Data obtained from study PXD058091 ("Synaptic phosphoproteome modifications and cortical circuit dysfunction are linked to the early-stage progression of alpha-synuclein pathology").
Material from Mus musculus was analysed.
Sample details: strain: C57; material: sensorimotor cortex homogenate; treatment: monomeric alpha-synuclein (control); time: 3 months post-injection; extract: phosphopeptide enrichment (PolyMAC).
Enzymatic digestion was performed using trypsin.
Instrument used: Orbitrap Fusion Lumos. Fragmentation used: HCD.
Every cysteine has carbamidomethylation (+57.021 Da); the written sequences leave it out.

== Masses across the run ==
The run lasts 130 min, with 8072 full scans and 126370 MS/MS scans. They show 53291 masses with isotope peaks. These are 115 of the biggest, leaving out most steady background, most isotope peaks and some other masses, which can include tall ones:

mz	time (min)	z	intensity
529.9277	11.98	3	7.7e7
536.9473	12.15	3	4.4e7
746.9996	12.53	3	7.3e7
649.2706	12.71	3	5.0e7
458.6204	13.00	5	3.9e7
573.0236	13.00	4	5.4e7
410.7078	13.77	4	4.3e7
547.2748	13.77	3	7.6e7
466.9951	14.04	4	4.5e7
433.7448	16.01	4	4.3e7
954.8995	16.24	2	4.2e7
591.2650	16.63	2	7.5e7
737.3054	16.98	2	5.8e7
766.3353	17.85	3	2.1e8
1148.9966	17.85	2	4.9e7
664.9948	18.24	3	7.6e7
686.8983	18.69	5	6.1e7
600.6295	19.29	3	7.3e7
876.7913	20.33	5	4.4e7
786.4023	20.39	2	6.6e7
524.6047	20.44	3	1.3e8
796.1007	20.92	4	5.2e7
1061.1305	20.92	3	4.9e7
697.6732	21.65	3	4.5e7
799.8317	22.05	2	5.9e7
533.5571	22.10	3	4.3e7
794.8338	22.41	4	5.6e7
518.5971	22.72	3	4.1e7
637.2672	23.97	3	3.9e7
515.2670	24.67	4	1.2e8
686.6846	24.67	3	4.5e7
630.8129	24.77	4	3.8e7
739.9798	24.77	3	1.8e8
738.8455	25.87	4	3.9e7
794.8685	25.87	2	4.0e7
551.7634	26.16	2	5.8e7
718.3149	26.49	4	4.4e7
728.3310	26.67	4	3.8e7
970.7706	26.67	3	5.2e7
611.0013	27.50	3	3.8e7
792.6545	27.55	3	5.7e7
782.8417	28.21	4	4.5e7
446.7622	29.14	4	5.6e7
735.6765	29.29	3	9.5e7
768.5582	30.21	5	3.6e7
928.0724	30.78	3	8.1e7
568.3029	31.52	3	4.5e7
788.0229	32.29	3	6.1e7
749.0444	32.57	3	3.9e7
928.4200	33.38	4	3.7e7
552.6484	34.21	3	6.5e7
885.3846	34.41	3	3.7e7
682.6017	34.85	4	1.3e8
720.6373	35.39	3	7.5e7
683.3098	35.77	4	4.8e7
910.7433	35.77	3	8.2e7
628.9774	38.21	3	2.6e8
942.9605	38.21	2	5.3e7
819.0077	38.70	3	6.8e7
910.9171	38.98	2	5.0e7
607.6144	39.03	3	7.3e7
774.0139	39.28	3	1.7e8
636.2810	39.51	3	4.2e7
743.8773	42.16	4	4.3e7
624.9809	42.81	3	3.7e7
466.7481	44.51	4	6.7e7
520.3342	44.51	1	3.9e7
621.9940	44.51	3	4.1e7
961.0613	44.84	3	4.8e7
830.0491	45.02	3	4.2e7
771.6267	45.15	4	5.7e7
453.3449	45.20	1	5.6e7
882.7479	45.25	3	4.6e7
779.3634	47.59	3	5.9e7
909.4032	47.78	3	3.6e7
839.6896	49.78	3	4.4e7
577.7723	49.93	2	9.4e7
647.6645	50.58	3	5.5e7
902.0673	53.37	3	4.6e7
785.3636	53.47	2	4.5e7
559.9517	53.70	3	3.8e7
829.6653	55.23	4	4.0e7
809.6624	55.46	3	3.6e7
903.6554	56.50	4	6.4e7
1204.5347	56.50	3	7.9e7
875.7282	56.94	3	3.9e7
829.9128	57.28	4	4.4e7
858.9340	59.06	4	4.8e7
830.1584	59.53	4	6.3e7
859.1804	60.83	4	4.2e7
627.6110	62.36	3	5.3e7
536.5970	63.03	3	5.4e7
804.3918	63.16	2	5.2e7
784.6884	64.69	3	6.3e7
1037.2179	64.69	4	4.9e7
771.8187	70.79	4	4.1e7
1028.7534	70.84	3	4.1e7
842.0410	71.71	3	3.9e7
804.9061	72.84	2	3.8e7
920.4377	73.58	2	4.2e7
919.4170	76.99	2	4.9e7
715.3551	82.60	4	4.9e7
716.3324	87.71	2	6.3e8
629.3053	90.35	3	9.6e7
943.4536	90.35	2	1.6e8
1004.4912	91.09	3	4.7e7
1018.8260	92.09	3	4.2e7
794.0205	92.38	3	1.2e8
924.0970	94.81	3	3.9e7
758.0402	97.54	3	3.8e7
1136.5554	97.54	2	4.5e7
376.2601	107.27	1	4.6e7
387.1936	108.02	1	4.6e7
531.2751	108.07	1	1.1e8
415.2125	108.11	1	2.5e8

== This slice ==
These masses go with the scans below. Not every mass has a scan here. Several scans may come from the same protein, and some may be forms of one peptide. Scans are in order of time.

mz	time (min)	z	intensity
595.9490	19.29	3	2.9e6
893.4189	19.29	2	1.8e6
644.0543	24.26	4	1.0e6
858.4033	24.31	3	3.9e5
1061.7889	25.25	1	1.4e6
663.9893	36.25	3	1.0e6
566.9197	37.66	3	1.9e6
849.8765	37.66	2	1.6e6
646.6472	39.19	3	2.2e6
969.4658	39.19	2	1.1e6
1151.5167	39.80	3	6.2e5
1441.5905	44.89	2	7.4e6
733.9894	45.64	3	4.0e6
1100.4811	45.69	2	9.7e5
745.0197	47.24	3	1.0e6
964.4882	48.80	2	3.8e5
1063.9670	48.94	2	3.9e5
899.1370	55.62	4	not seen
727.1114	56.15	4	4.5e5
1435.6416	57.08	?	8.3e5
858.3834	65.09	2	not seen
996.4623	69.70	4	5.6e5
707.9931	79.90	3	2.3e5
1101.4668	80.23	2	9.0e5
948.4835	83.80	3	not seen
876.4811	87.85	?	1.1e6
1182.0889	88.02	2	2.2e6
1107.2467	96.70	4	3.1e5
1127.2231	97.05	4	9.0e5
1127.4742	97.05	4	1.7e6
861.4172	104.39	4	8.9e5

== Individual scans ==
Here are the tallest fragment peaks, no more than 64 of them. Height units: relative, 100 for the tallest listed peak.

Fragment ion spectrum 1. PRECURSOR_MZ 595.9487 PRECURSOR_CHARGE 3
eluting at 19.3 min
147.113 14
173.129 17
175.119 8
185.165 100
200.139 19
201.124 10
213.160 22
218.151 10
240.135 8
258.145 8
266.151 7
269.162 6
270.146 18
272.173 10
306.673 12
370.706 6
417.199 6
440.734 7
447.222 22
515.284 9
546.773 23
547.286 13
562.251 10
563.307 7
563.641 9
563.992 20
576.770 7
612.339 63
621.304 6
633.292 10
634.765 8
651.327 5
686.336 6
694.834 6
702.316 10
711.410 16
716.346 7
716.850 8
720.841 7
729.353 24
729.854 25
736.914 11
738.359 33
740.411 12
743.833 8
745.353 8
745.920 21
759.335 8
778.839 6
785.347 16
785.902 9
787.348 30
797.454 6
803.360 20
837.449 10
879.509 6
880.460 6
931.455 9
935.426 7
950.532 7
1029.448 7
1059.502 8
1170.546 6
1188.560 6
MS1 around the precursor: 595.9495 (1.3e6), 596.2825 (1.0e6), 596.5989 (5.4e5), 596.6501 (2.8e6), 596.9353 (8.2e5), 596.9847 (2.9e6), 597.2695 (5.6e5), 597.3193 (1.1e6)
Marked peaks: y1 +K 147.113; y4 +GNE 447.222; y5 +D 562.251; y6 +A 633.292; y9 +KTS(+79.97) 1029.448; y13²⁺ 743.833; y14²⁺ +S 787.348; b2 +VI 213.160; y2-H2O 258.145; y7-H3PO4 702.316; y8-H3PO4 803.360; y9-H3PO4 931.455; y10-H3PO4 1059.502; y11-H3PO4 1188.560; y11-H2O²⁺ 634.765; y12-H3PO4²⁺ 651.327; y13-H3PO4²⁺ 694.834; y14-H3PO4²⁺ 738.359; y14-NH3²⁺ 778.839; a2 185.165; internal SSIE 417.199
Proposed sequence: VISSIEQKTS(+79.97)ADGNEK (85%); VISSIEQKT(+79.97)SADGNEK (15%)
These differ only in where the modification sits.
Protein: 14-3-3 protein gamma (Ywhag, P61982)

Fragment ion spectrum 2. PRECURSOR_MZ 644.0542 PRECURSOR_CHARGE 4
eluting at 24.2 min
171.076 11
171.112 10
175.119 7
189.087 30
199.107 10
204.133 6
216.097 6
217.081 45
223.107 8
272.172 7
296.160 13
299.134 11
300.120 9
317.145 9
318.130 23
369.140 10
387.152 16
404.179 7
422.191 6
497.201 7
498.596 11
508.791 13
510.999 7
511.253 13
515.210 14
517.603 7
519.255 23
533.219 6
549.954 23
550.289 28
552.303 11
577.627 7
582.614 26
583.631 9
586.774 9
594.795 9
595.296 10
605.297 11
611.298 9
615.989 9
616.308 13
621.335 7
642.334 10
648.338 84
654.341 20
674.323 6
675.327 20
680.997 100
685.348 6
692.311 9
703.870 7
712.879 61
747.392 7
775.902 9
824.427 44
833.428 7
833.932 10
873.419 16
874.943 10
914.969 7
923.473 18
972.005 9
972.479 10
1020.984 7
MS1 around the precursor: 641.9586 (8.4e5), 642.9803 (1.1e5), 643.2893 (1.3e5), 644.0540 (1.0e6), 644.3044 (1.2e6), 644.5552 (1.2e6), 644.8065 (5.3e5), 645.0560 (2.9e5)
Marked peaks: y1 +R 175.119; y2 +P 272.172; y9²⁺ 508.791; y10²⁺ +S 552.303; y13²⁺ +PSH 712.879; y16²⁺ +PGS(+79.97) 873.419; y16³⁺ 582.614; y19²⁺ +PPT 1020.984; y19³⁺ 680.997; b2 +SE 217.081; b3 +T 318.130; b5 +SQ 533.219; y13-H2O²⁺ 703.870; y14-H3PO4²⁺ 747.392; y15-H3PO4²⁺ 775.902; y16-H3PO4²⁺ 824.427; y17-H3PO4²⁺ 874.943; y18-H3PO4²⁺ 923.473; y19-H3PO4²⁺ 972.005; b3-H2O 300.120; b4-H2O 387.152; b5-H2O 515.210; a2 189.087; internal PT-CO 171.112; internal PT 199.107; internal SQ 216.097; internal PPT 296.160; internal TSQ-H2O 299.134; internal TSQ 317.145
Proposed sequence: SETSQPPTPGS(+79.97)PSHSPLHSGPRPR (95%)
Protein: Tau-tubulin kinase 1 (Ttbk1, Q6PCN3)

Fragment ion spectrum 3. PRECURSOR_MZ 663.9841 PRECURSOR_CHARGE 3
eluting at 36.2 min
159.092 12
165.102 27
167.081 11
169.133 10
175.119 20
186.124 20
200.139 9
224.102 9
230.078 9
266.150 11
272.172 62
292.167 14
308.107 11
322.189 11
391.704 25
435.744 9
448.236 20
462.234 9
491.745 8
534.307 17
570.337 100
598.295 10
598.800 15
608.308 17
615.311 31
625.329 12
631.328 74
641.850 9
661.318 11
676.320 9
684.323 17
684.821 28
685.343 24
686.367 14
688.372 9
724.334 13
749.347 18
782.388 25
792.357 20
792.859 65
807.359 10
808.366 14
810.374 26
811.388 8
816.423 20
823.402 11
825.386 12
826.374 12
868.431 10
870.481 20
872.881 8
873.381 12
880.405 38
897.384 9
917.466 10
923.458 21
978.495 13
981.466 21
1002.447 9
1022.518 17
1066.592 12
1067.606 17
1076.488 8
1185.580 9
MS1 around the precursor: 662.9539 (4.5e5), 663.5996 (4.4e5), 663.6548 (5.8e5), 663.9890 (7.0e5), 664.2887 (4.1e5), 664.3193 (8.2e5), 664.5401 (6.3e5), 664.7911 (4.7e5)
Marked peaks: y1 +R 175.119; y6 570.337; y9 +GKD 870.481; y9²⁺ 435.744; y11 +PV 1066.592; b2-H3PO4 167.081; b7-H3PO4 724.334; b13-H3PO4²⁺ 661.318
Proposed sequence: S(+79.97)PTENVNTPVGKDPGLAGR via the M+1 peak (45%)
Protein: MAP kinase-activating death domain protein (Madd, Q80U28), if the peptide is right

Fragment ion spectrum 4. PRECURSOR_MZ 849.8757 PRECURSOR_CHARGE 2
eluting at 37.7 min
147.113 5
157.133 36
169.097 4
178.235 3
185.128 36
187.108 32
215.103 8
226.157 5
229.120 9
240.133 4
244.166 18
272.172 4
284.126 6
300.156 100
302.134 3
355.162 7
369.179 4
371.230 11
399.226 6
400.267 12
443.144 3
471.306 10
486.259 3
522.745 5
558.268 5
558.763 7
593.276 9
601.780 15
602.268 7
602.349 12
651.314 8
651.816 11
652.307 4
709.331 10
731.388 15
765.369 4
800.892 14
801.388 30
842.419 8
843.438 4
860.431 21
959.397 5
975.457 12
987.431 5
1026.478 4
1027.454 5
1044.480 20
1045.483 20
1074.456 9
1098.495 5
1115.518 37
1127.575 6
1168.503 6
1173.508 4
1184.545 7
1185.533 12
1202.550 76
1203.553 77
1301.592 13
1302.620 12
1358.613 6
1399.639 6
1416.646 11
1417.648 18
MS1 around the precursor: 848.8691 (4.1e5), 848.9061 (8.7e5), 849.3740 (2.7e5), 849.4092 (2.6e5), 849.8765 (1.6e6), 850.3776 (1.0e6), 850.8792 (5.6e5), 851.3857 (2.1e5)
Marked peaks: y1 +K 147.113; y2 +P 244.166; y3 +R 400.267; y4 +A 471.306; y5 +M 602.349; y6 +E 731.388; y7 +E 860.431; y8 +D 975.457; b2 +AL 185.128; b3 +D 300.156; b4 +V 399.226; b5 +S 486.259; y2-H2O 226.157; y7-H2O 842.419; y9-H3PO4 1044.480; y9-H3PO4²⁺ 522.745; y10-H3PO4 1115.518; y10-H3PO4²⁺ 558.268; y11-H3PO4 1202.550; y11-H3PO4²⁺ 601.780; y12-H3PO4²⁺ 651.314; y13-H3PO4 1416.646; y14-H3PO4²⁺ 765.369; a2 157.133; a4 371.230; precursor-H3PO4²⁺ 800.892; internal VS-H2O 169.097; internal VS 187.108; internal DV 215.103; internal LD 229.120; internal DVS-H2O 284.126; internal DVS 302.134; y12-H3PO4²⁺ iso1 651.816; y9-H3PO4 iso1 1045.483; y11-H3PO4 iso1 1203.553; y13-H3PO4 iso1 1417.648
Proposed sequence: ALDVSAS(+79.97)DEEMARPK (99%)
Protein: Acylamino-acid-releasing enzyme (Apeh, Q8R146)

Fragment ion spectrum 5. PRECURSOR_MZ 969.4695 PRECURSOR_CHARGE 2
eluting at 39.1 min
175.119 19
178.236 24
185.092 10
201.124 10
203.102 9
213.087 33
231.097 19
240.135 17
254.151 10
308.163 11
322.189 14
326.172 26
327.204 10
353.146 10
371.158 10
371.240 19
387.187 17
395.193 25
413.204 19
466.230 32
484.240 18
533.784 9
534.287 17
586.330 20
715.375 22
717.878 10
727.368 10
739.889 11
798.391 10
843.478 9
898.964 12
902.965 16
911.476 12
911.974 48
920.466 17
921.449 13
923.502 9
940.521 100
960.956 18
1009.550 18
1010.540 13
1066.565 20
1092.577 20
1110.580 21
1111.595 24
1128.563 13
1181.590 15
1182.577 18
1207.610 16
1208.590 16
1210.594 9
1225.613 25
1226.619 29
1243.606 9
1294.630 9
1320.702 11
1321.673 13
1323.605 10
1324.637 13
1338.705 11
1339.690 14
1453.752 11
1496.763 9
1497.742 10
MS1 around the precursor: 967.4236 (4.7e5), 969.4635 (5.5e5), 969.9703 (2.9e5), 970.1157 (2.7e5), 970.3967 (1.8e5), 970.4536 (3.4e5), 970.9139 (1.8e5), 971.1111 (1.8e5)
Marked peaks: y1 +R 175.119; y3 +PV 371.240; y5 +NT 586.330; y6 +E 715.375; y7 +K 843.478; y8 +P 940.521; y11 +DTS(+79.97) 1323.605; b2 +ET 231.097; y8-NH3 923.502; y9-H3PO4 1009.550; y10-H3PO4 1110.580; y11-H3PO4 1225.613; y12-H3PO4 1338.705; y14-H3PO4 1496.763; b2-H2O 213.087; b3-H2O 326.172; b4-H2O 413.204; b5-H2O 484.240; a2 203.102; precursor-NH3²⁺ 960.956; internal IS 201.124; internal SAID 387.187; y11-H3PO4 iso1 1226.619
Proposed sequence: ETISAIDTS(+79.97)PKENTPVR (98%)
Protein: Protein shisa-6 (Shisa6, Q3UH99)

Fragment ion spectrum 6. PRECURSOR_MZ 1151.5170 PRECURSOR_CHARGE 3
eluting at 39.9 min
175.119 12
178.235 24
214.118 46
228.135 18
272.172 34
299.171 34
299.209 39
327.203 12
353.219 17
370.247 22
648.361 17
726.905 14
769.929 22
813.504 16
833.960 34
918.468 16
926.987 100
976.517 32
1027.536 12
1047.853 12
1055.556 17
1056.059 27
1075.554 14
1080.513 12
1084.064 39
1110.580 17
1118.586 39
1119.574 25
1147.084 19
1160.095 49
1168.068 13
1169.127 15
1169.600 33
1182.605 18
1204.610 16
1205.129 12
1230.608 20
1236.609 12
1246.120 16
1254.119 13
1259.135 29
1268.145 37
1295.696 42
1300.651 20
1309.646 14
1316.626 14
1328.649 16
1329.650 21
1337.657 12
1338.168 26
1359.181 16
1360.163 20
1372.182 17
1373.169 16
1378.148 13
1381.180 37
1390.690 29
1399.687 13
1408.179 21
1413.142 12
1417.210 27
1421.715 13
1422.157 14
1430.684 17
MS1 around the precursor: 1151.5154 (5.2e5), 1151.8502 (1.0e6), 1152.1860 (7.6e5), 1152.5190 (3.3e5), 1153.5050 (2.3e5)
Marked peaks: y1 +R 175.119; y2 +P 272.172; y7 813.504; y12 1295.696; y12²⁺ 648.361; y14²⁺ +SR 769.929; y15²⁺ +Q 833.960; y17²⁺ +GE 926.987; y18²⁺ +V 976.517; y20²⁺ +GT 1055.556; y21²⁺ +G 1084.064; b3 +VGG 214.118; b4 +L 327.203; y17-NH3²⁺ 918.468; y21-NH3²⁺ 1075.554; y22-H3PO4²⁺ 1118.586; y24-H3PO4²⁺ 1204.610; y26-H3PO4²⁺ 1316.626; a4 299.209; internal GGL 228.135; internal GGLA 299.171; y20²⁺ iso1 1056.059
Proposed sequence: VGGLAS(+79.97)GTGS(+79.97)ATS(+79.97)GGTVGEQSRPGAQEQLATKPR (50%); VGGLASGT(+79.97)GS(+79.97)ATS(+79.97)GGTVGEQSRPGAQEQLATKPR (15%); VGGLAS(+79.97)GTGSAT(+79.97)S(+79.97)GGTVGEQSRPGAQEQLATKPR (5%)
These differ only in where the modification sits.
Protein: Gap junction gamma-2 protein (Gjc2, Q8BQU6), if the peptide is right

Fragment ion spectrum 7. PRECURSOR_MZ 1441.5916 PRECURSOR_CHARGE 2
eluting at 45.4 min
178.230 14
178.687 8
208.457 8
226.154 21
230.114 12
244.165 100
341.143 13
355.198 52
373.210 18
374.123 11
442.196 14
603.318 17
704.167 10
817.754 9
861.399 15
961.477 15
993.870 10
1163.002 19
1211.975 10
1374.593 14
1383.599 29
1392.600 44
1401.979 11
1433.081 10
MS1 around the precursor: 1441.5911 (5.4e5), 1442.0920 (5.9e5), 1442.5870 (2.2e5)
Marked peaks: y2 +PK 244.165; y3 +E 373.210; y5 +MV 603.318; y7 +EE 861.399; y2-H2O 226.154; y3-H2O 355.198; y20-NH3²⁺ 1163.002; b3-H2O 341.143; b4-H3PO4 442.196; b9-H3PO4 961.477; internal TQ 230.114
Proposed sequence: ETQT(+79.97)PLATHQSEEDEEDEEMVEPK via the M+1 peak (45%); ETQTPLATHQS(+79.97)EEDEEDEEMVEPK via the M+1 peak (30%); ETQTPLAT(+79.97)HQSEEDEEDEEMVEPK via the M+1 peak (10%)
These differ only in where the modification sits.
Protein: Cytoplasmic dynein 1 intermediate chain 1 (Dync1i1, O88485)

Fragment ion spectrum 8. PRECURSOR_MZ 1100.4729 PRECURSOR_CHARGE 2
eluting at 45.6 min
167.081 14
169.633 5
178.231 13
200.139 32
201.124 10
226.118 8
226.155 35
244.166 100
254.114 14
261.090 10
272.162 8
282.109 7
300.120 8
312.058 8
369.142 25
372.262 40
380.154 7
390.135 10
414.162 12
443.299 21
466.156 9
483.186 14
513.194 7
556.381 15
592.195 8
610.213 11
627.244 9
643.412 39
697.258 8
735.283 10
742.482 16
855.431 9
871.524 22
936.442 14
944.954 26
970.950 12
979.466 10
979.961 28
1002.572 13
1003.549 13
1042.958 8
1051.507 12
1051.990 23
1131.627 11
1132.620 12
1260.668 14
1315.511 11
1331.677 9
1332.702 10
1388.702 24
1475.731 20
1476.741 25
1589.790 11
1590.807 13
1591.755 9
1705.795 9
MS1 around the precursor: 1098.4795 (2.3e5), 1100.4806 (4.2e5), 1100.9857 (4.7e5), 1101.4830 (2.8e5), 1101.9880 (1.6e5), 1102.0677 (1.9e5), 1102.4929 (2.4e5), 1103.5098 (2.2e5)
Marked peaks: y2 +PK 244.166; y3 +K 372.262; y4 +A 443.299; y5 +L 556.381; y6 +S 643.412; y7 +V 742.482; y8 +E 871.524; y9 +M 1002.572; y10 +E 1131.627; y11 +E 1260.668; y12 +A 1331.677; y13 +G 1388.702; y14 +S 1475.731; y15 +N 1589.790; y18²⁺ +PSD 944.954; b3 +SGS(+79.97) 312.058; y2-H2O 226.155; y18-NH3²⁺ 936.442; y19-H3PO4²⁺ 979.466; b6-H3PO4 513.194; b7-H3PO4 627.244; precursor-H3PO4²⁺ 1051.507; internal AK 200.139; internal SL 201.124; internal EM 261.090; internal SLA 272.162; internal PSD-H2O 282.109; internal PSD 300.120; internal EEM 390.135; internal PSDN 414.162; y14 iso1 1476.741
Proposed sequence: SGS(+79.97)PSDNSGAEEMEVSLAKPK (85%)
Protein: RAC-alpha serine/threonine-protein kinase (Akt1, P31750)

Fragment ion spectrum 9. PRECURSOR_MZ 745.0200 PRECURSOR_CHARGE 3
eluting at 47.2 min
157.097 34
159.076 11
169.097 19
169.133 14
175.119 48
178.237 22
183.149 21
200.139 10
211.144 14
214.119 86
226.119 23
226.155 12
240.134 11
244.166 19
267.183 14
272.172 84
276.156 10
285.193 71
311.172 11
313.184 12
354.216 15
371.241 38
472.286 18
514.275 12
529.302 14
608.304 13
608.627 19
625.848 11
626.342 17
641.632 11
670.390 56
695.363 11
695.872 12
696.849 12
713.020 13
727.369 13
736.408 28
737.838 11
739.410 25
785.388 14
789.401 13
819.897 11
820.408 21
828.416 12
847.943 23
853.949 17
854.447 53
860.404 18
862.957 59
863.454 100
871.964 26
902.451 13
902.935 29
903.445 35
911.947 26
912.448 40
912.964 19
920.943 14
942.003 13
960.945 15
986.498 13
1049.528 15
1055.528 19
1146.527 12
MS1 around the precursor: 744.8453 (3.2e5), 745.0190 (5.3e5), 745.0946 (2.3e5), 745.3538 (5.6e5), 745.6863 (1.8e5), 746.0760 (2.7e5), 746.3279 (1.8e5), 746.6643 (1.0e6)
Marked peaks: y1 +R 175.119; y3 +PV 371.241; y4 +T 472.286; y6 +PT 670.390; y10 1146.527; y14²⁺ 785.388; y17²⁺ +PSS(+79.97) 960.945; b2 +GV 157.097; b3 +G 214.119; b4 +V 313.184; b9 860.404; y3-NH3 354.216; y7-H3PO4 739.410; y8-H3PO4 854.447; y14-H3PO4²⁺ 736.408; y15-H3PO4²⁺ 819.897; y17-H3PO4²⁺ 911.947; a4 285.193; y17-H3PO4²⁺ iso1 912.448
Proposed sequence: GVGVPSS(+79.97)PVRAPPDS(+79.97)PTTPVR (95%)
Protein: Tau-tubulin kinase 1 (Ttbk1, Q6PCN3)

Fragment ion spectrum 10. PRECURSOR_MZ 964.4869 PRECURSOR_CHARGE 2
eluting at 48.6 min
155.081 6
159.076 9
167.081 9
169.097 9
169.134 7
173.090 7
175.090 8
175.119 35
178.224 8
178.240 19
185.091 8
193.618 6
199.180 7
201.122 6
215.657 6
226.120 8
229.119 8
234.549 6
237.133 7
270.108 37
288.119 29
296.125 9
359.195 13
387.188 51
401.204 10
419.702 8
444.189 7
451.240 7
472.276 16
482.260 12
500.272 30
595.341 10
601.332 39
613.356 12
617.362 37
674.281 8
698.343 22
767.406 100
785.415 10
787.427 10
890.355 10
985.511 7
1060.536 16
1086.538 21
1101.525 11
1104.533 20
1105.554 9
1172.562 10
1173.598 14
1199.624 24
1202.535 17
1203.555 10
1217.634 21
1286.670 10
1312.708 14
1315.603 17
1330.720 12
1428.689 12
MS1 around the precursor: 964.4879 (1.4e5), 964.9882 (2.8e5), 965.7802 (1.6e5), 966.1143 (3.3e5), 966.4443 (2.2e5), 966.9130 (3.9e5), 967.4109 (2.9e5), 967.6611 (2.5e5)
Marked peaks: y6 617.362; y11 1202.535; y13 +II 1428.689; b2 +GT 159.076; b3 +E 288.119; b4 +V 387.188; b5 +I 500.272; b6 +I 613.356; y8-H3PO4 787.427; y12-H3PO4 1217.634; y13-H3PO4 1330.720; b3-H2O 270.108; b5-H2O 482.260; b6-H2O 595.341; a4 359.195; a5 472.276
Proposed sequence: GTEVIIITTDTS(+79.97)PSGTKK (75%); GTEVIIITTDT(+79.97)SPSGTKK (10%)
These differ only in where the modification sits.
Protein: Ankyrin repeat domain 34A (Ankrd34a, B2RW11)

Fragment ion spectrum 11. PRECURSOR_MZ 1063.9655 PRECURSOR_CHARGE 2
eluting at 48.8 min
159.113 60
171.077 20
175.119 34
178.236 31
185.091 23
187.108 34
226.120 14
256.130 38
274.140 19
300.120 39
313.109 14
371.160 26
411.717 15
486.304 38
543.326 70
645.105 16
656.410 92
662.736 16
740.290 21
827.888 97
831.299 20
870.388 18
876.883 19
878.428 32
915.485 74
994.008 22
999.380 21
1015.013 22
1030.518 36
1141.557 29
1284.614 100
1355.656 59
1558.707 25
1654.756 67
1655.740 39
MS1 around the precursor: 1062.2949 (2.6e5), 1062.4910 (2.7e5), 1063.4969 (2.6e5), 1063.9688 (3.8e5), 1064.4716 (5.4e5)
Marked peaks: y1 +R 175.119; y4 +PLT 486.304; y5 +G 543.326; y6 +L 656.410; y9 +SGD 915.485; y10 +D 1030.518; y17²⁺ 876.883; b2 +SV 187.108; b3 +S 274.140; y11-NH3 1141.557; y13-H3PO4 1284.614; y14-H3PO4 1355.656; y17-H3PO4 1654.756; y17-H3PO4²⁺ 827.888; b3-H2O 256.130; a2 159.113; internal PS 185.091; internal PSD 300.120
Proposed sequence: SVSTPSDAGS(+79.97)QDSGDLGPLTR (99%)
Protein: Cytoplasmic dynein 1 intermediate chain 1 (Dync1i1, O88485)

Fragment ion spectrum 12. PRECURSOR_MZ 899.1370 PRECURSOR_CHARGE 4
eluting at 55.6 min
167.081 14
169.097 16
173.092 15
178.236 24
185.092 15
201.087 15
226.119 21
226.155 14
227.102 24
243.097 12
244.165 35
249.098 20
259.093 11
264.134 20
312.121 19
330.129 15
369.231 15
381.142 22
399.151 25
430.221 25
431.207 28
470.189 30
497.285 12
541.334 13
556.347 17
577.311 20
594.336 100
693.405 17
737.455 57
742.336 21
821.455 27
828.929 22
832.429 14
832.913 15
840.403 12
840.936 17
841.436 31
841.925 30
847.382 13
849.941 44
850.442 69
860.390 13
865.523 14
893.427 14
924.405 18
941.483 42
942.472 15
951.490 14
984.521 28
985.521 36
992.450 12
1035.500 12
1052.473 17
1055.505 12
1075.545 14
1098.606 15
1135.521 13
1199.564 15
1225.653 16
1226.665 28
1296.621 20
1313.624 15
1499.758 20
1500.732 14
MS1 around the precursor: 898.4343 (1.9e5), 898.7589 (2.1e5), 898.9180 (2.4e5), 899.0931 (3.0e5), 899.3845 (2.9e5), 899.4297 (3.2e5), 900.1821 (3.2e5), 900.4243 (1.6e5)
Marked peaks: y2 +PK 244.165; y5 +SPL 541.334; y7 +PV 737.455; y7²⁺ 369.231; y17²⁺ 841.436; b2 +AE 201.087; b3 +E 330.129; y2-H2O 226.155; y17-H2O²⁺ 832.429; b3-H2O 312.121; a2 173.092
Proposed sequence: AEEAAS(+79.97)ASADGDPSGEEEEPEVTSSDTGAPVSPLPK (25%); AEEAASAS(+79.97)ADGDPSGEEEEPEVTSSDTGAPVSPLPK (15%); AEEAASASADGDPS(+79.97)GEEEEPEVTSSDTGAPVSPLPK (5%); AEEAASASADGDPSGEEEEPEVTSS(+79.97)DTGAPVSPLPK (5%)
These differ only in where the modification sits.
Protein: Dystrophia myotonica WD repeat-containing protein (Dmwd, Q08274), if the peptide is right

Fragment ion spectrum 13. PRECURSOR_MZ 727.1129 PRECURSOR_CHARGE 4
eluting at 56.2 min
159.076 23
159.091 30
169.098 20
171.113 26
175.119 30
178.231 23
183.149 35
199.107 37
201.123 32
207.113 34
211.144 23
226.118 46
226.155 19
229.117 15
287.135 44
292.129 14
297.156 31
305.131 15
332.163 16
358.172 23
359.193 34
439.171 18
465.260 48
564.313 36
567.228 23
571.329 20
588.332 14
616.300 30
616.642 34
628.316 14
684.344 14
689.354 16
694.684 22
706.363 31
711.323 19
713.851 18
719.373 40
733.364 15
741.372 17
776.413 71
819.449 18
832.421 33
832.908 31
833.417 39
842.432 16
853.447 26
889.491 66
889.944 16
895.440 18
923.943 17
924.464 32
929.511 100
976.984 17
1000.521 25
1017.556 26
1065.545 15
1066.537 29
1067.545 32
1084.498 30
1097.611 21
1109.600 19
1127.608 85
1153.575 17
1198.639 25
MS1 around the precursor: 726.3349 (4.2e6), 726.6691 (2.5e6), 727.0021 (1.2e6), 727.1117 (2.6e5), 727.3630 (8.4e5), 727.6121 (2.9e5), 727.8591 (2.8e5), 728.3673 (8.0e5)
Marked peaks: y3 +PDK 359.193; y5 +TK 588.332; y6 +M 719.373; y8 +PI 929.511; y8²⁺ 465.260; y10 +PT 1127.608; y10²⁺ 564.313; y11 +A 1198.639; b2 +TG 159.076; b3 +Q 287.135; b4 +A 358.172; y10-H2O 1109.600; b16-H3PO4²⁺ 741.372; internal PQA 297.156; internal PIMTK 571.329
Proposed sequence: TGQAGSLSGSPKPFS(+79.97)PQAPTPIMTKPDK (35%); TGQAGSLSGS(+79.97)PKPFSPQAPTPIMTKPDK (30%); TGQAGSLS(+79.97)GSPKPFSPQAPTPIMTKPDK (15%); TGQAGS(+79.97)LSGSPKPFSPQAPTPIMTKPDK (10%)
These differ only in where the modification sits.
Protein: Protein kinase C binding protein 1 (Zmynd8, Q80Y82)

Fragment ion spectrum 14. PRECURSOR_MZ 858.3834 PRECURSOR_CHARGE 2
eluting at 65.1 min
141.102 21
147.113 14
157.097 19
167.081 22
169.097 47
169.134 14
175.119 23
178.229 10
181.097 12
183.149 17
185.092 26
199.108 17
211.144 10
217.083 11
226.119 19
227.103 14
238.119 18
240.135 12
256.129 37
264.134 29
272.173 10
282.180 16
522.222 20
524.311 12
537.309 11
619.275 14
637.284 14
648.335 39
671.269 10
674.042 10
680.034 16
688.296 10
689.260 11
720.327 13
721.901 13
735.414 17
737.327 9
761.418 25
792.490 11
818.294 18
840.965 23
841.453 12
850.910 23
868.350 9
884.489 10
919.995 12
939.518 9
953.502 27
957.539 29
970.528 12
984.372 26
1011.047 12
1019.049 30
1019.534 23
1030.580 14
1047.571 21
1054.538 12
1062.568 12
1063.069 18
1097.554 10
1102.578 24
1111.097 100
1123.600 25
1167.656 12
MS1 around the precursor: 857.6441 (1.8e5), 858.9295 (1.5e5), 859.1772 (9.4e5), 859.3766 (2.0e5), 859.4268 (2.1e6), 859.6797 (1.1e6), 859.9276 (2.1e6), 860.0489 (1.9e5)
Marked peaks: y1 +R 175.119; y2 +P 272.173; b2 +AP 169.097; b3 +S 256.129; b3-H2O 238.119; a2 141.102
Proposed sequence: APSLPAPPPS(+79.97)GAPGS(+79.97)PR (85%)
Protein: Ankyrin repeat domain 34A (Ankrd34a, B2RW11)

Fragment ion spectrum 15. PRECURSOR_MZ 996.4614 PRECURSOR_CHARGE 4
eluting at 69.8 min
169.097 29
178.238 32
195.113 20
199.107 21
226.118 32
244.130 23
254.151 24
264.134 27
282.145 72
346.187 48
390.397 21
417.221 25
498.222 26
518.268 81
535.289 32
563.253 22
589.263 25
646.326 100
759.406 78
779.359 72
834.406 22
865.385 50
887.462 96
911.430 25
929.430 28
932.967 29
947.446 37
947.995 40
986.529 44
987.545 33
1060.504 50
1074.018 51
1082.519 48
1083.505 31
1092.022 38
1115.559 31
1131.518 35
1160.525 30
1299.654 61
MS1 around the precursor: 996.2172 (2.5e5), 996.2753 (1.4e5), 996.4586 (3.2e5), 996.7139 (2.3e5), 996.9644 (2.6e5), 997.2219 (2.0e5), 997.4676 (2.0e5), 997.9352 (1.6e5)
Marked peaks: y4 346.187; y5 +A 417.221; y6 +T 518.268; y7 +Q 646.326; y8 +L 759.406; y9 +Q 887.462; y10 +V 986.529; y11 +E 1115.559; y13 +PS 1299.654; y22²⁺ 1131.518; y22-H3PO4²⁺ 1082.519; b5-NH3 589.263; a2 264.134; internal PA 169.097; internal PP 195.113; internal PGV 254.151; internal SPP 282.145; internal PPSPGV 535.289
Proposed sequence: QYLNSPPSPGVEDPAPAPPS(+79.97)PGVCTSPSEVQLQTAGGGR via the M+1 peak (45%); QYLNSPPSPGVEDPAPAPPSPGVCTS(+79.97)PSEVQLQTAGGGR via the M+1 peak (30%)
These differ only in where the modification sits.
Protein: Ankyrin repeat domain 34A (Ankrd34a, B2RW11), if the peptide is right

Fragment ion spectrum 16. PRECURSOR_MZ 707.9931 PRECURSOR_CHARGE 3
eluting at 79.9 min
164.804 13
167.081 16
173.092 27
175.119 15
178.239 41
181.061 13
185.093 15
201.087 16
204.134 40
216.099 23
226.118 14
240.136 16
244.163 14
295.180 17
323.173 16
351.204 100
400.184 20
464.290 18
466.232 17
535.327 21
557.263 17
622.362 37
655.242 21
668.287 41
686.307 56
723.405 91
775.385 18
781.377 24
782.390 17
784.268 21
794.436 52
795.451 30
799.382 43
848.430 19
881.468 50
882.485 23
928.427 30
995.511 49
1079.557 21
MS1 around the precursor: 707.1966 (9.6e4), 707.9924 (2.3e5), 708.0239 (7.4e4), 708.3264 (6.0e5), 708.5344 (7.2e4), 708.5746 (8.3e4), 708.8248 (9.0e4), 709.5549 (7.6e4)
Marked peaks: y2 +GK 204.134; y3 +F 351.204; y4 +I 464.290; y5 +A 535.327; y6 +S 622.362; y7 +T 723.405; y8 +A 794.436; y9 +S 881.468; y10 +N 995.511; b2 +AT 173.092; b6 655.242; b7 +E 784.268; y11-NH3 1079.557; b6-H3PO4 557.263; b7-H3PO4 686.307; b8-H3PO4 799.382; b9-H3PO4 928.427; internal TN 216.099
Proposed sequence: ATLS(+79.97)DSEIETNSATSAIFGK (65%); ATLSDS(+79.97)EIETNSATSAIFGK (30%)
These differ only in where the modification sits.
Protein: MAP kinase-activating death domain protein (Madd, Q80U28)

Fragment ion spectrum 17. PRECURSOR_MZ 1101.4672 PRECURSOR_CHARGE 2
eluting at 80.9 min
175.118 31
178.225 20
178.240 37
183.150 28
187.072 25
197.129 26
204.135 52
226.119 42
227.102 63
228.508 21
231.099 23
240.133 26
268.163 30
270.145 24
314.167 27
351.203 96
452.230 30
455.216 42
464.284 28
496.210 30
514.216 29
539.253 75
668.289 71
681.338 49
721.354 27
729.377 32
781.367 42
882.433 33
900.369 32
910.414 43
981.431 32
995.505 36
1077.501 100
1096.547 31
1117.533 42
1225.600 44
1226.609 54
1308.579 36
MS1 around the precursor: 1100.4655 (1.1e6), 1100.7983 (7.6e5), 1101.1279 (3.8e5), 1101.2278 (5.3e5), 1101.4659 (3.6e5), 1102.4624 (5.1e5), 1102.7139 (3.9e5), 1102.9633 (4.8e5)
Marked peaks: y2 +GK 204.135; y3 +F 351.203; y4 +I 464.284; y10 995.505; y11 +T 1096.547; y12 +E 1225.600; b3-H2O 268.163; y12 iso1 1226.609
Proposed sequence: ATLS(+79.97)DS(+79.97)EIETNSATSAIFGK (45%); AT(+79.97)LSDS(+79.97)EIETNSATSAIFGK (20%); AT(+79.97)LS(+79.97)DSEIETNSATSAIFGK (20%)
These differ only in where the modification sits.
Protein: MAP kinase-activating death domain protein (Madd, Q80U28)

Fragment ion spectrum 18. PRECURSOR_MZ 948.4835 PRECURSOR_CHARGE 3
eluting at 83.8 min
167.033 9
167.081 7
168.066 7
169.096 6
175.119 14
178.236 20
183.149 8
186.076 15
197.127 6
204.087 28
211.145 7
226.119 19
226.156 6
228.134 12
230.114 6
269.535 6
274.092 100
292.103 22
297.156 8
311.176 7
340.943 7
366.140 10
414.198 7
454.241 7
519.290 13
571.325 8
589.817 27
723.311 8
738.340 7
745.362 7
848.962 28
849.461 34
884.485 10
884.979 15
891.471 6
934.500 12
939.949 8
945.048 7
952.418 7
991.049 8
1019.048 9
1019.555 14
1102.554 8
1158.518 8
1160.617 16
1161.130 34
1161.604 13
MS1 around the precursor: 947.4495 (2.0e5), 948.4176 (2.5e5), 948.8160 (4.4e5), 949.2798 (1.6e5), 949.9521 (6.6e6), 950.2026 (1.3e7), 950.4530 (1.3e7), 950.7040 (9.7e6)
Marked peaks: y1 +R 175.119; y5 571.325; y11²⁺ 589.817; y16²⁺ 848.962; y17²⁺ +A 884.485; y20²⁺ +GLV 1019.048; y22²⁺ +PW 1160.617; b2 +LN 228.134; y11-NH3 1161.604; b3-H3PO4 297.156; internal PPQPV 519.290; y16²⁺ iso1 849.461; y17²⁺ iso1 884.979; y20²⁺ iso1 1019.555
Proposed sequence: LNS(+79.97)EPWGLVAPPQPVPPAEGRPGLER (90%)
Protein: Ankyrin repeat domain 34A (Ankrd34a, B2RW11)

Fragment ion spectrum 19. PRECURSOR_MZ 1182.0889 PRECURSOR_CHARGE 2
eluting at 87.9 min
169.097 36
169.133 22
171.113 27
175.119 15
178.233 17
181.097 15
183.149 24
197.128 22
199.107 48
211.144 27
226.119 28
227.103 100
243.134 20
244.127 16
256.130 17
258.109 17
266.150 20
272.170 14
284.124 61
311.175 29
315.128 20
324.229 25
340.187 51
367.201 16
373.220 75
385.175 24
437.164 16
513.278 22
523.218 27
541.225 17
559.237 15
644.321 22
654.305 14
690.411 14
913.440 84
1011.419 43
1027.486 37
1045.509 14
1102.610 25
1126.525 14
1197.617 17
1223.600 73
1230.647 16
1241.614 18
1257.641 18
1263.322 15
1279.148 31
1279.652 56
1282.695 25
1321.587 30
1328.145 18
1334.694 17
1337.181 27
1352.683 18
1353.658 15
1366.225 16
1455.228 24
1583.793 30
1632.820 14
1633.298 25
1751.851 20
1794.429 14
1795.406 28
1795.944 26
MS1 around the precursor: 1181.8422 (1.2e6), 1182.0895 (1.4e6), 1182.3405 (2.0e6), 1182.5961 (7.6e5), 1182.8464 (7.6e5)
Marked peaks: y1 +R 175.119; y2 +P 272.170; y3 +T 373.220; y12 1352.683; y12-H2O 1334.694
Proposed sequence: GYSKAQYNVGLCLEHGRGTPR (35%); IPAYFITVHDPAVPPGEDPDGR (5%)
The fragments do not clearly separate these candidates.

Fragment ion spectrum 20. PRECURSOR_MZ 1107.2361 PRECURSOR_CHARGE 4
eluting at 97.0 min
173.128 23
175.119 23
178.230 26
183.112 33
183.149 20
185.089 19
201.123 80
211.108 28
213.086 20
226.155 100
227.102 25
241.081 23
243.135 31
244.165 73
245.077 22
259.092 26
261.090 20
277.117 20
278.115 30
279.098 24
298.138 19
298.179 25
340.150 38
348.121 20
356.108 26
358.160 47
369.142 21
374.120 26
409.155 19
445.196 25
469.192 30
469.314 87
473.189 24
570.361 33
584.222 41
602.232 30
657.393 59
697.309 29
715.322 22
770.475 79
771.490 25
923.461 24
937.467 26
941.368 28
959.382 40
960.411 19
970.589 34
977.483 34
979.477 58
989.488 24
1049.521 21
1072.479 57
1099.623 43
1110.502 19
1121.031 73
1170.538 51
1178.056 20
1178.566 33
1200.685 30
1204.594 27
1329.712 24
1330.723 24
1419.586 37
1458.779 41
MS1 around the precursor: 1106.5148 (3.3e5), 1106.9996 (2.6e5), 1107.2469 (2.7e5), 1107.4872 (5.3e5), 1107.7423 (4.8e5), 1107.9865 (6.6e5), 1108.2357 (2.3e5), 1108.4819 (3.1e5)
Marked peaks: y2 +PK 244.165; y4 +PK 469.314; y5 +T 570.361; y6 +S 657.393; y7 +L 770.475; y9 +SI 970.589; y10 +E 1099.623; y11 +T 1200.685; y12 +E 1329.712; y13 +E 1458.779; b3 +EVE 358.160; b5 +ED 602.232; b6 +L 715.322; b8 +DE 959.382; b9 +L 1072.479; y2-H2O 226.155; y21-H3PO4²⁺ 1121.031; y22-H3PO4²⁺ 1178.056; b2-H2O 211.108; b3-H2O 340.150; b4-H2O 469.192; b5-H2O 584.222; b6-H2O 697.309; b8-H2O 941.368; b12-H2O 1419.586; a2 201.123; internal PE 227.102; internal EE-H2O 241.081; internal EL 243.135; internal ED 245.077; internal EE 259.092; internal EM 261.090; internal YN 278.115; internal YD 279.098; internal EED-H2O 356.108; internal EED 374.120; internal MYN 409.155; internal DSLE 445.196; internal VEED 473.189; y22-H3PO4²⁺ iso1 1178.566; y12 iso1 1330.723
Proposed sequence: EVEEDLDELYDSLEMYNPS(+79.97)DSGPEMEETESILSTPKPK (45%); EVEEDLDELYDSLEMYNPSDS(+79.97)GPEMEETESILSTPKPK (45%)
These differ only in where the modification sits.
Protein: Phosphofurin acidic cluster sorting protein 1 (Pacs1, Q8K212)

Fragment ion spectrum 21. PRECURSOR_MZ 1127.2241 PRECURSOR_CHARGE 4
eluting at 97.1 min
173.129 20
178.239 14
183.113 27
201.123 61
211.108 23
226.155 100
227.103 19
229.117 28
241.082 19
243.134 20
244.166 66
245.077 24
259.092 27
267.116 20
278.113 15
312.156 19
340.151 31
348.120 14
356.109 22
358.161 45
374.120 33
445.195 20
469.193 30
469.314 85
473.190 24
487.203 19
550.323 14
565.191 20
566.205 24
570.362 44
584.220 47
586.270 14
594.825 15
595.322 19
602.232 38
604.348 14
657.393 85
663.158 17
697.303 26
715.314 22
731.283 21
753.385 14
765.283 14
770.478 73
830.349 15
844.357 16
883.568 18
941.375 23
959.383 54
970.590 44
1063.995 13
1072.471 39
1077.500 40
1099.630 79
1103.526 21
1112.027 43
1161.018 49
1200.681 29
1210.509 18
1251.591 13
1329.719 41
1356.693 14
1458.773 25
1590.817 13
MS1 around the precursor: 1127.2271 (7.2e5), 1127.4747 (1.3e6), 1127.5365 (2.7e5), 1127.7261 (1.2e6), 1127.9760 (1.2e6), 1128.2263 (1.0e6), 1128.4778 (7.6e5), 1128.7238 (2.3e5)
Marked peaks: y2 +PK 244.166; y4 +PK 469.314; y5 +T 570.362; y6 +S 657.393; y7 +L 770.478; y8 +I 883.568; y9 +S 970.590; y10 +E 1099.630; y10²⁺ 550.323; y11 +T 1200.681; y12 +E 1329.719; y13 +E 1458.773; b2 +EV 229.117; b3 +E 358.161; b4 +E 487.203; b5 +D 602.232; b6 +L 715.314; b7 +D 830.349; b8 +E 959.383; b9 +L 1072.471; y2-H2O 226.155; y21-H3PO4²⁺ 1161.018; b2-H2O 211.108; b3-H2O 340.151; b4-H2O 469.193; b5-H2O 584.220; b6-H2O 697.303; b8-H2O 941.375; a2 201.123; internal PE 227.103; internal EE-H2O 241.082; internal EL 243.134; internal ED 245.077; internal EE 259.092; internal YN 278.113; internal EED-H2O 356.109; internal EED 374.120; internal DSLE 445.195; internal VEED 473.190
Proposed sequence: EVEEDLDELYDSLEMYNPS(+79.97)DS(+79.97)GPEMEETESILSTPKPK (80%)
Protein: Phosphofurin acidic cluster sorting protein 1 (Pacs1, Q8K212), if the peptide is right

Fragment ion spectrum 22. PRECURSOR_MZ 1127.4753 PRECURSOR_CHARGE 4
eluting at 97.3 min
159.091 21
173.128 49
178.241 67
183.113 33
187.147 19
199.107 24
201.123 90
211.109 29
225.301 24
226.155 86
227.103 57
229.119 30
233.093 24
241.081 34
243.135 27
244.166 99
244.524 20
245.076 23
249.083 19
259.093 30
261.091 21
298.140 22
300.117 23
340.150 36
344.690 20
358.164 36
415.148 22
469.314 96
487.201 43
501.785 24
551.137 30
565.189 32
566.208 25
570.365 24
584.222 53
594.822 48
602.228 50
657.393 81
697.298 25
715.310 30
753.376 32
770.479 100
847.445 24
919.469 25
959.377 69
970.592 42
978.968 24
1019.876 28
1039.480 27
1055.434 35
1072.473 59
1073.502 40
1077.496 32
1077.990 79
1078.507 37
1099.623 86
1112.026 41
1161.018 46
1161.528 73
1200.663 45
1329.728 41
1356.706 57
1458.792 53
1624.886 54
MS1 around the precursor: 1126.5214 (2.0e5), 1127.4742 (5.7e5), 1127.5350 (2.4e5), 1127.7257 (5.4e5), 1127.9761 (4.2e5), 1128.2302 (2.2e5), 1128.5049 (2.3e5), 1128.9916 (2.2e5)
Marked peaks: y2 +PK 244.166; y4 +PK 469.314; y5 +T 570.365; y6 +S 657.393; y7 +L 770.479; y9 +SI 970.592; y10 +E 1099.623; y11 +T 1200.663; y12 +E 1329.728; y13 +E 1458.792; y19²⁺ 1077.990; b2 +EV 229.119; b3 +E 358.164; b4 +E 487.201; b5 +D 602.228; b6 +L 715.310; b8 +DE 959.377; b9 +L 1072.473; y2-H2O 226.155; y21-H3PO4²⁺ 1161.018; b2-H2O 211.109; b3-H2O 340.150; b5-H2O 584.222; b6-H2O 697.298; a2 201.123; internal TP 199.107; internal PE 227.103; internal EE-H2O 241.081; internal EL 243.135; internal ED 245.076; internal EE 259.093; internal EM 261.091; y21-H3PO4²⁺ iso1 1161.528
Proposed sequence: EVEEDLDELYDSLEMYNPS(+79.97)DS(+79.97)GPEMEETESILSTPKPK via the M+1 peak (75%); EVEEDLDELYDS(+79.97)LEMYNPSDS(+79.97)GPEMEETESILSTPKPK via the M+1 peak (5%)
These differ only in where the modification sits.
Protein: Phosphofurin acidic cluster sorting protein 1 (Pacs1, Q8K212), if the peptide is right

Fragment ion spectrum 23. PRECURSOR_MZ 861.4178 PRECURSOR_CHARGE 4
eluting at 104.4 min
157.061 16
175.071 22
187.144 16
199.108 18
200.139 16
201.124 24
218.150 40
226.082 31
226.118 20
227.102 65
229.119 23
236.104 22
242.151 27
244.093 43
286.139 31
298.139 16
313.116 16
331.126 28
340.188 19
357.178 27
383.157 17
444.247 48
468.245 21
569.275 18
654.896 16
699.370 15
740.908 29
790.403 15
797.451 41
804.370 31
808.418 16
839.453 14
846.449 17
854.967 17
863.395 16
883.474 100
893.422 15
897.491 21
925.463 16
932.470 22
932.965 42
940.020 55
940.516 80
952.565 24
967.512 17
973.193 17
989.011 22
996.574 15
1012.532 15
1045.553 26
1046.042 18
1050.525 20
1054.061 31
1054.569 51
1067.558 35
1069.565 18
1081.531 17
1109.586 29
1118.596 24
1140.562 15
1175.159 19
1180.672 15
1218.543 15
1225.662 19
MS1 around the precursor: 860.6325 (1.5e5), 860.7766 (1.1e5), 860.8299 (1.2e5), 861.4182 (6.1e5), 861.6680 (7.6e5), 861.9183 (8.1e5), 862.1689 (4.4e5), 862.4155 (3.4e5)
Marked peaks: y2 +AK 218.150; y4 +PE 444.247; y9 1050.525; y15²⁺ 846.449; y17²⁺ +GD 932.470; y18²⁺ +L 989.011; y19²⁺ +I 1045.553; b2 +SS 175.071; y2-H2O 200.139; y2-NH3 201.124; y7-NH3 863.395; y9-H3PO4 952.565; y11-H3PO4 1180.672; y12-H3PO4²⁺ 654.896; y14-H3PO4²⁺ 740.908; y15-H3PO4²⁺ 797.451; y16-H3PO4²⁺ 854.967; y17-H3PO4²⁺ 883.474; y18-H3PO4²⁺ 940.020; y19-H3PO4²⁺ 996.574; y20-H3PO4²⁺ 1054.061; b2-H2O 157.061; b3-H2O 244.093; b4-H3PO4 331.126; b11-H3PO4 1140.562; internal PE-CO 199.108; internal PE 227.102; internal DI 229.119; internal LQ 242.151; internal LGD 286.139; internal PEA 298.139; internal PEL 340.188; internal LQD 357.178; internal PELQ 468.245; y17²⁺ iso1 932.965; y18-H3PO4²⁺ iso1 940.516; y20-H3PO4²⁺ iso1 1054.569
Proposed sequence: SSSS(+79.97)PELQTLQDILGDLGDKIDIGRLS(+79.97)PEAK (30%); S(+79.97)SSSPELQTLQDILGDLGDKIDIGRLS(+79.97)PEAK (20%); SSS(+79.97)SPELQTLQDILGDLGDKIDIGRLS(+79.97)PEAK (15%); SS(+79.97)SSPELQTLQDILGDLGDKIDIGRLS(+79.97)PEAK (10%)
These differ only in where the modification sits.
Protein: Tuberin (Tsc2, Q61037), if the peptide is right

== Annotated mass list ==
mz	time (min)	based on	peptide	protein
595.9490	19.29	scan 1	VISSIEQKTS(+79.97)ADGNEK (site uncertain)	Ywhag
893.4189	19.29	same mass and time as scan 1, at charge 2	VISSIEQKTS(+79.97)ADGNEK (site uncertain)	Ywhag
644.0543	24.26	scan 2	SETSQPPTPGS(+79.97)PSHSPLHSGPRPR	Ttbk1
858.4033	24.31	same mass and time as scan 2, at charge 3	SETSQPPTPGS(+79.97)PSHSPLHSGPRPR	Ttbk1
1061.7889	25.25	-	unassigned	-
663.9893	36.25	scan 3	S(+79.97)PTENVNTPVGKDPGLAGR via the M+1 peak (only a guess)	Madd, if the peptide is right
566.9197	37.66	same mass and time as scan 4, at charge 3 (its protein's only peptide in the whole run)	ALDVSAS(+79.97)DEEMARPK	Apeh (rests on one peptide)
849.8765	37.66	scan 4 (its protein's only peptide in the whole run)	ALDVSAS(+79.97)DEEMARPK	Apeh (rests on one peptide)
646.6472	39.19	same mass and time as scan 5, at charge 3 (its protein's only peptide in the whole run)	ETISAIDTS(+79.97)PKENTPVR	Shisa6 (rests on one peptide)
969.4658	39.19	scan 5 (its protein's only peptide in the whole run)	ETISAIDTS(+79.97)PKENTPVR	Shisa6 (rests on one peptide)
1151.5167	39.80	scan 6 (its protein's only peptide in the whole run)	VGGLAS(+79.97)GTGS(+79.97)ATS(+79.97)GGTVGEQSRPGAQEQLATKPR (uncertain)	Gjc2, if the peptide is right (rests on one peptide)
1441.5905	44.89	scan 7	ETQT(+79.97)PLATHQSEEDEEDEEMVEPK via the M+1 peak (site uncertain)	Dync1i1
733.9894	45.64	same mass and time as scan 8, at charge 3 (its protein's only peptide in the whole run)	SGS(+79.97)PSDNSGAEEMEVSLAKPK	Akt1 (rests on one peptide)
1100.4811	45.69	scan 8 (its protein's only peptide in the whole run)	SGS(+79.97)PSDNSGAEEMEVSLAKPK	Akt1 (rests on one peptide)
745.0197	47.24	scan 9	GVGVPSS(+79.97)PVRAPPDS(+79.97)PTTPVR	Ttbk1
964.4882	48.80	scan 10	GTEVIIITTDTS(+79.97)PSGTKK (site uncertain)	Ankrd34a
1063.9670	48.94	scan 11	SVSTPSDAGS(+79.97)QDSGDLGPLTR	Dync1i1
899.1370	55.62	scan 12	AEEAAS(+79.97)ASADGDPSGEEEEPEVTSSDTGAPVSPLPK (only a guess)	Dmwd, if the peptide is right
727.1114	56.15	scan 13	TGQAGSLSGSPKPFS(+79.97)PQAPTPIMTKPDK (site uncertain)	Zmynd8
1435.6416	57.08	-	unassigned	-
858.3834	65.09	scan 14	APSLPAPPPS(+79.97)GAPGS(+79.97)PR	Ankrd34a
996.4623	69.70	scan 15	QYLNSPPSPGVEDPAPAPPS(+79.97)PGVCTSPSEVQLQTAGGGR via the M+1 peak (only a guess)	Ankrd34a, if the peptide is right
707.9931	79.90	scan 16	ATLS(+79.97)DSEIETNSATSAIFGK (site uncertain)	Madd
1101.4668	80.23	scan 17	ATLS(+79.97)DS(+79.97)EIETNSATSAIFGK (site uncertain)	Madd
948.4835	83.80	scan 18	LNS(+79.97)EPWGLVAPPQPVPPAEGRPGLER	Ankrd34a
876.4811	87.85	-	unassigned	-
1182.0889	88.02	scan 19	GYSKAQYNVGLCLEHGRGTPR (only a guess)	-
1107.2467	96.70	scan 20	EVEEDLDELYDSLEMYNPS(+79.97)DSGPEMEETESILSTPKPK (site uncertain)	Pacs1
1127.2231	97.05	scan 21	EVEEDLDELYDSLEMYNPS(+79.97)DS(+79.97)GPEMEETESILSTPKPK (uncertain)	Pacs1, if the peptide is right
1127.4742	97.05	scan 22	EVEEDLDELYDSLEMYNPS(+79.97)DS(+79.97)GPEMEETESILSTPKPK via the M+1 peak (uncertain)	Pacs1, if the peptide is right
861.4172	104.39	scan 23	SSSS(+79.97)PELQTLQDILGDLGDKIDIGRLS(+79.97)PEAK (only a guess)	Tsc2, if the peptide is right

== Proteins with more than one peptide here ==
- Scans 2 and 9: 2 peptides of Tau-tubulin kinase 1 (Ttbk1, Q6PCN3). These scans cover residues 427-447 and 628-651 of its 1308 residues.
- Scans 7 and 11: 2 peptides of Cytoplasmic dynein 1 intermediate chain 1 (Dync1i1, O88485). These scans cover residues 85-105 and 152-175 of its 628 residues.
- Scans 10, 14 and 18: 3 peptides of Ankyrin repeat domain 34A (Ankrd34a, B2RW11). These scans cover residues 138-155, 244-269 and 446-462 of its 495 residues. Scan 15 may belong here too.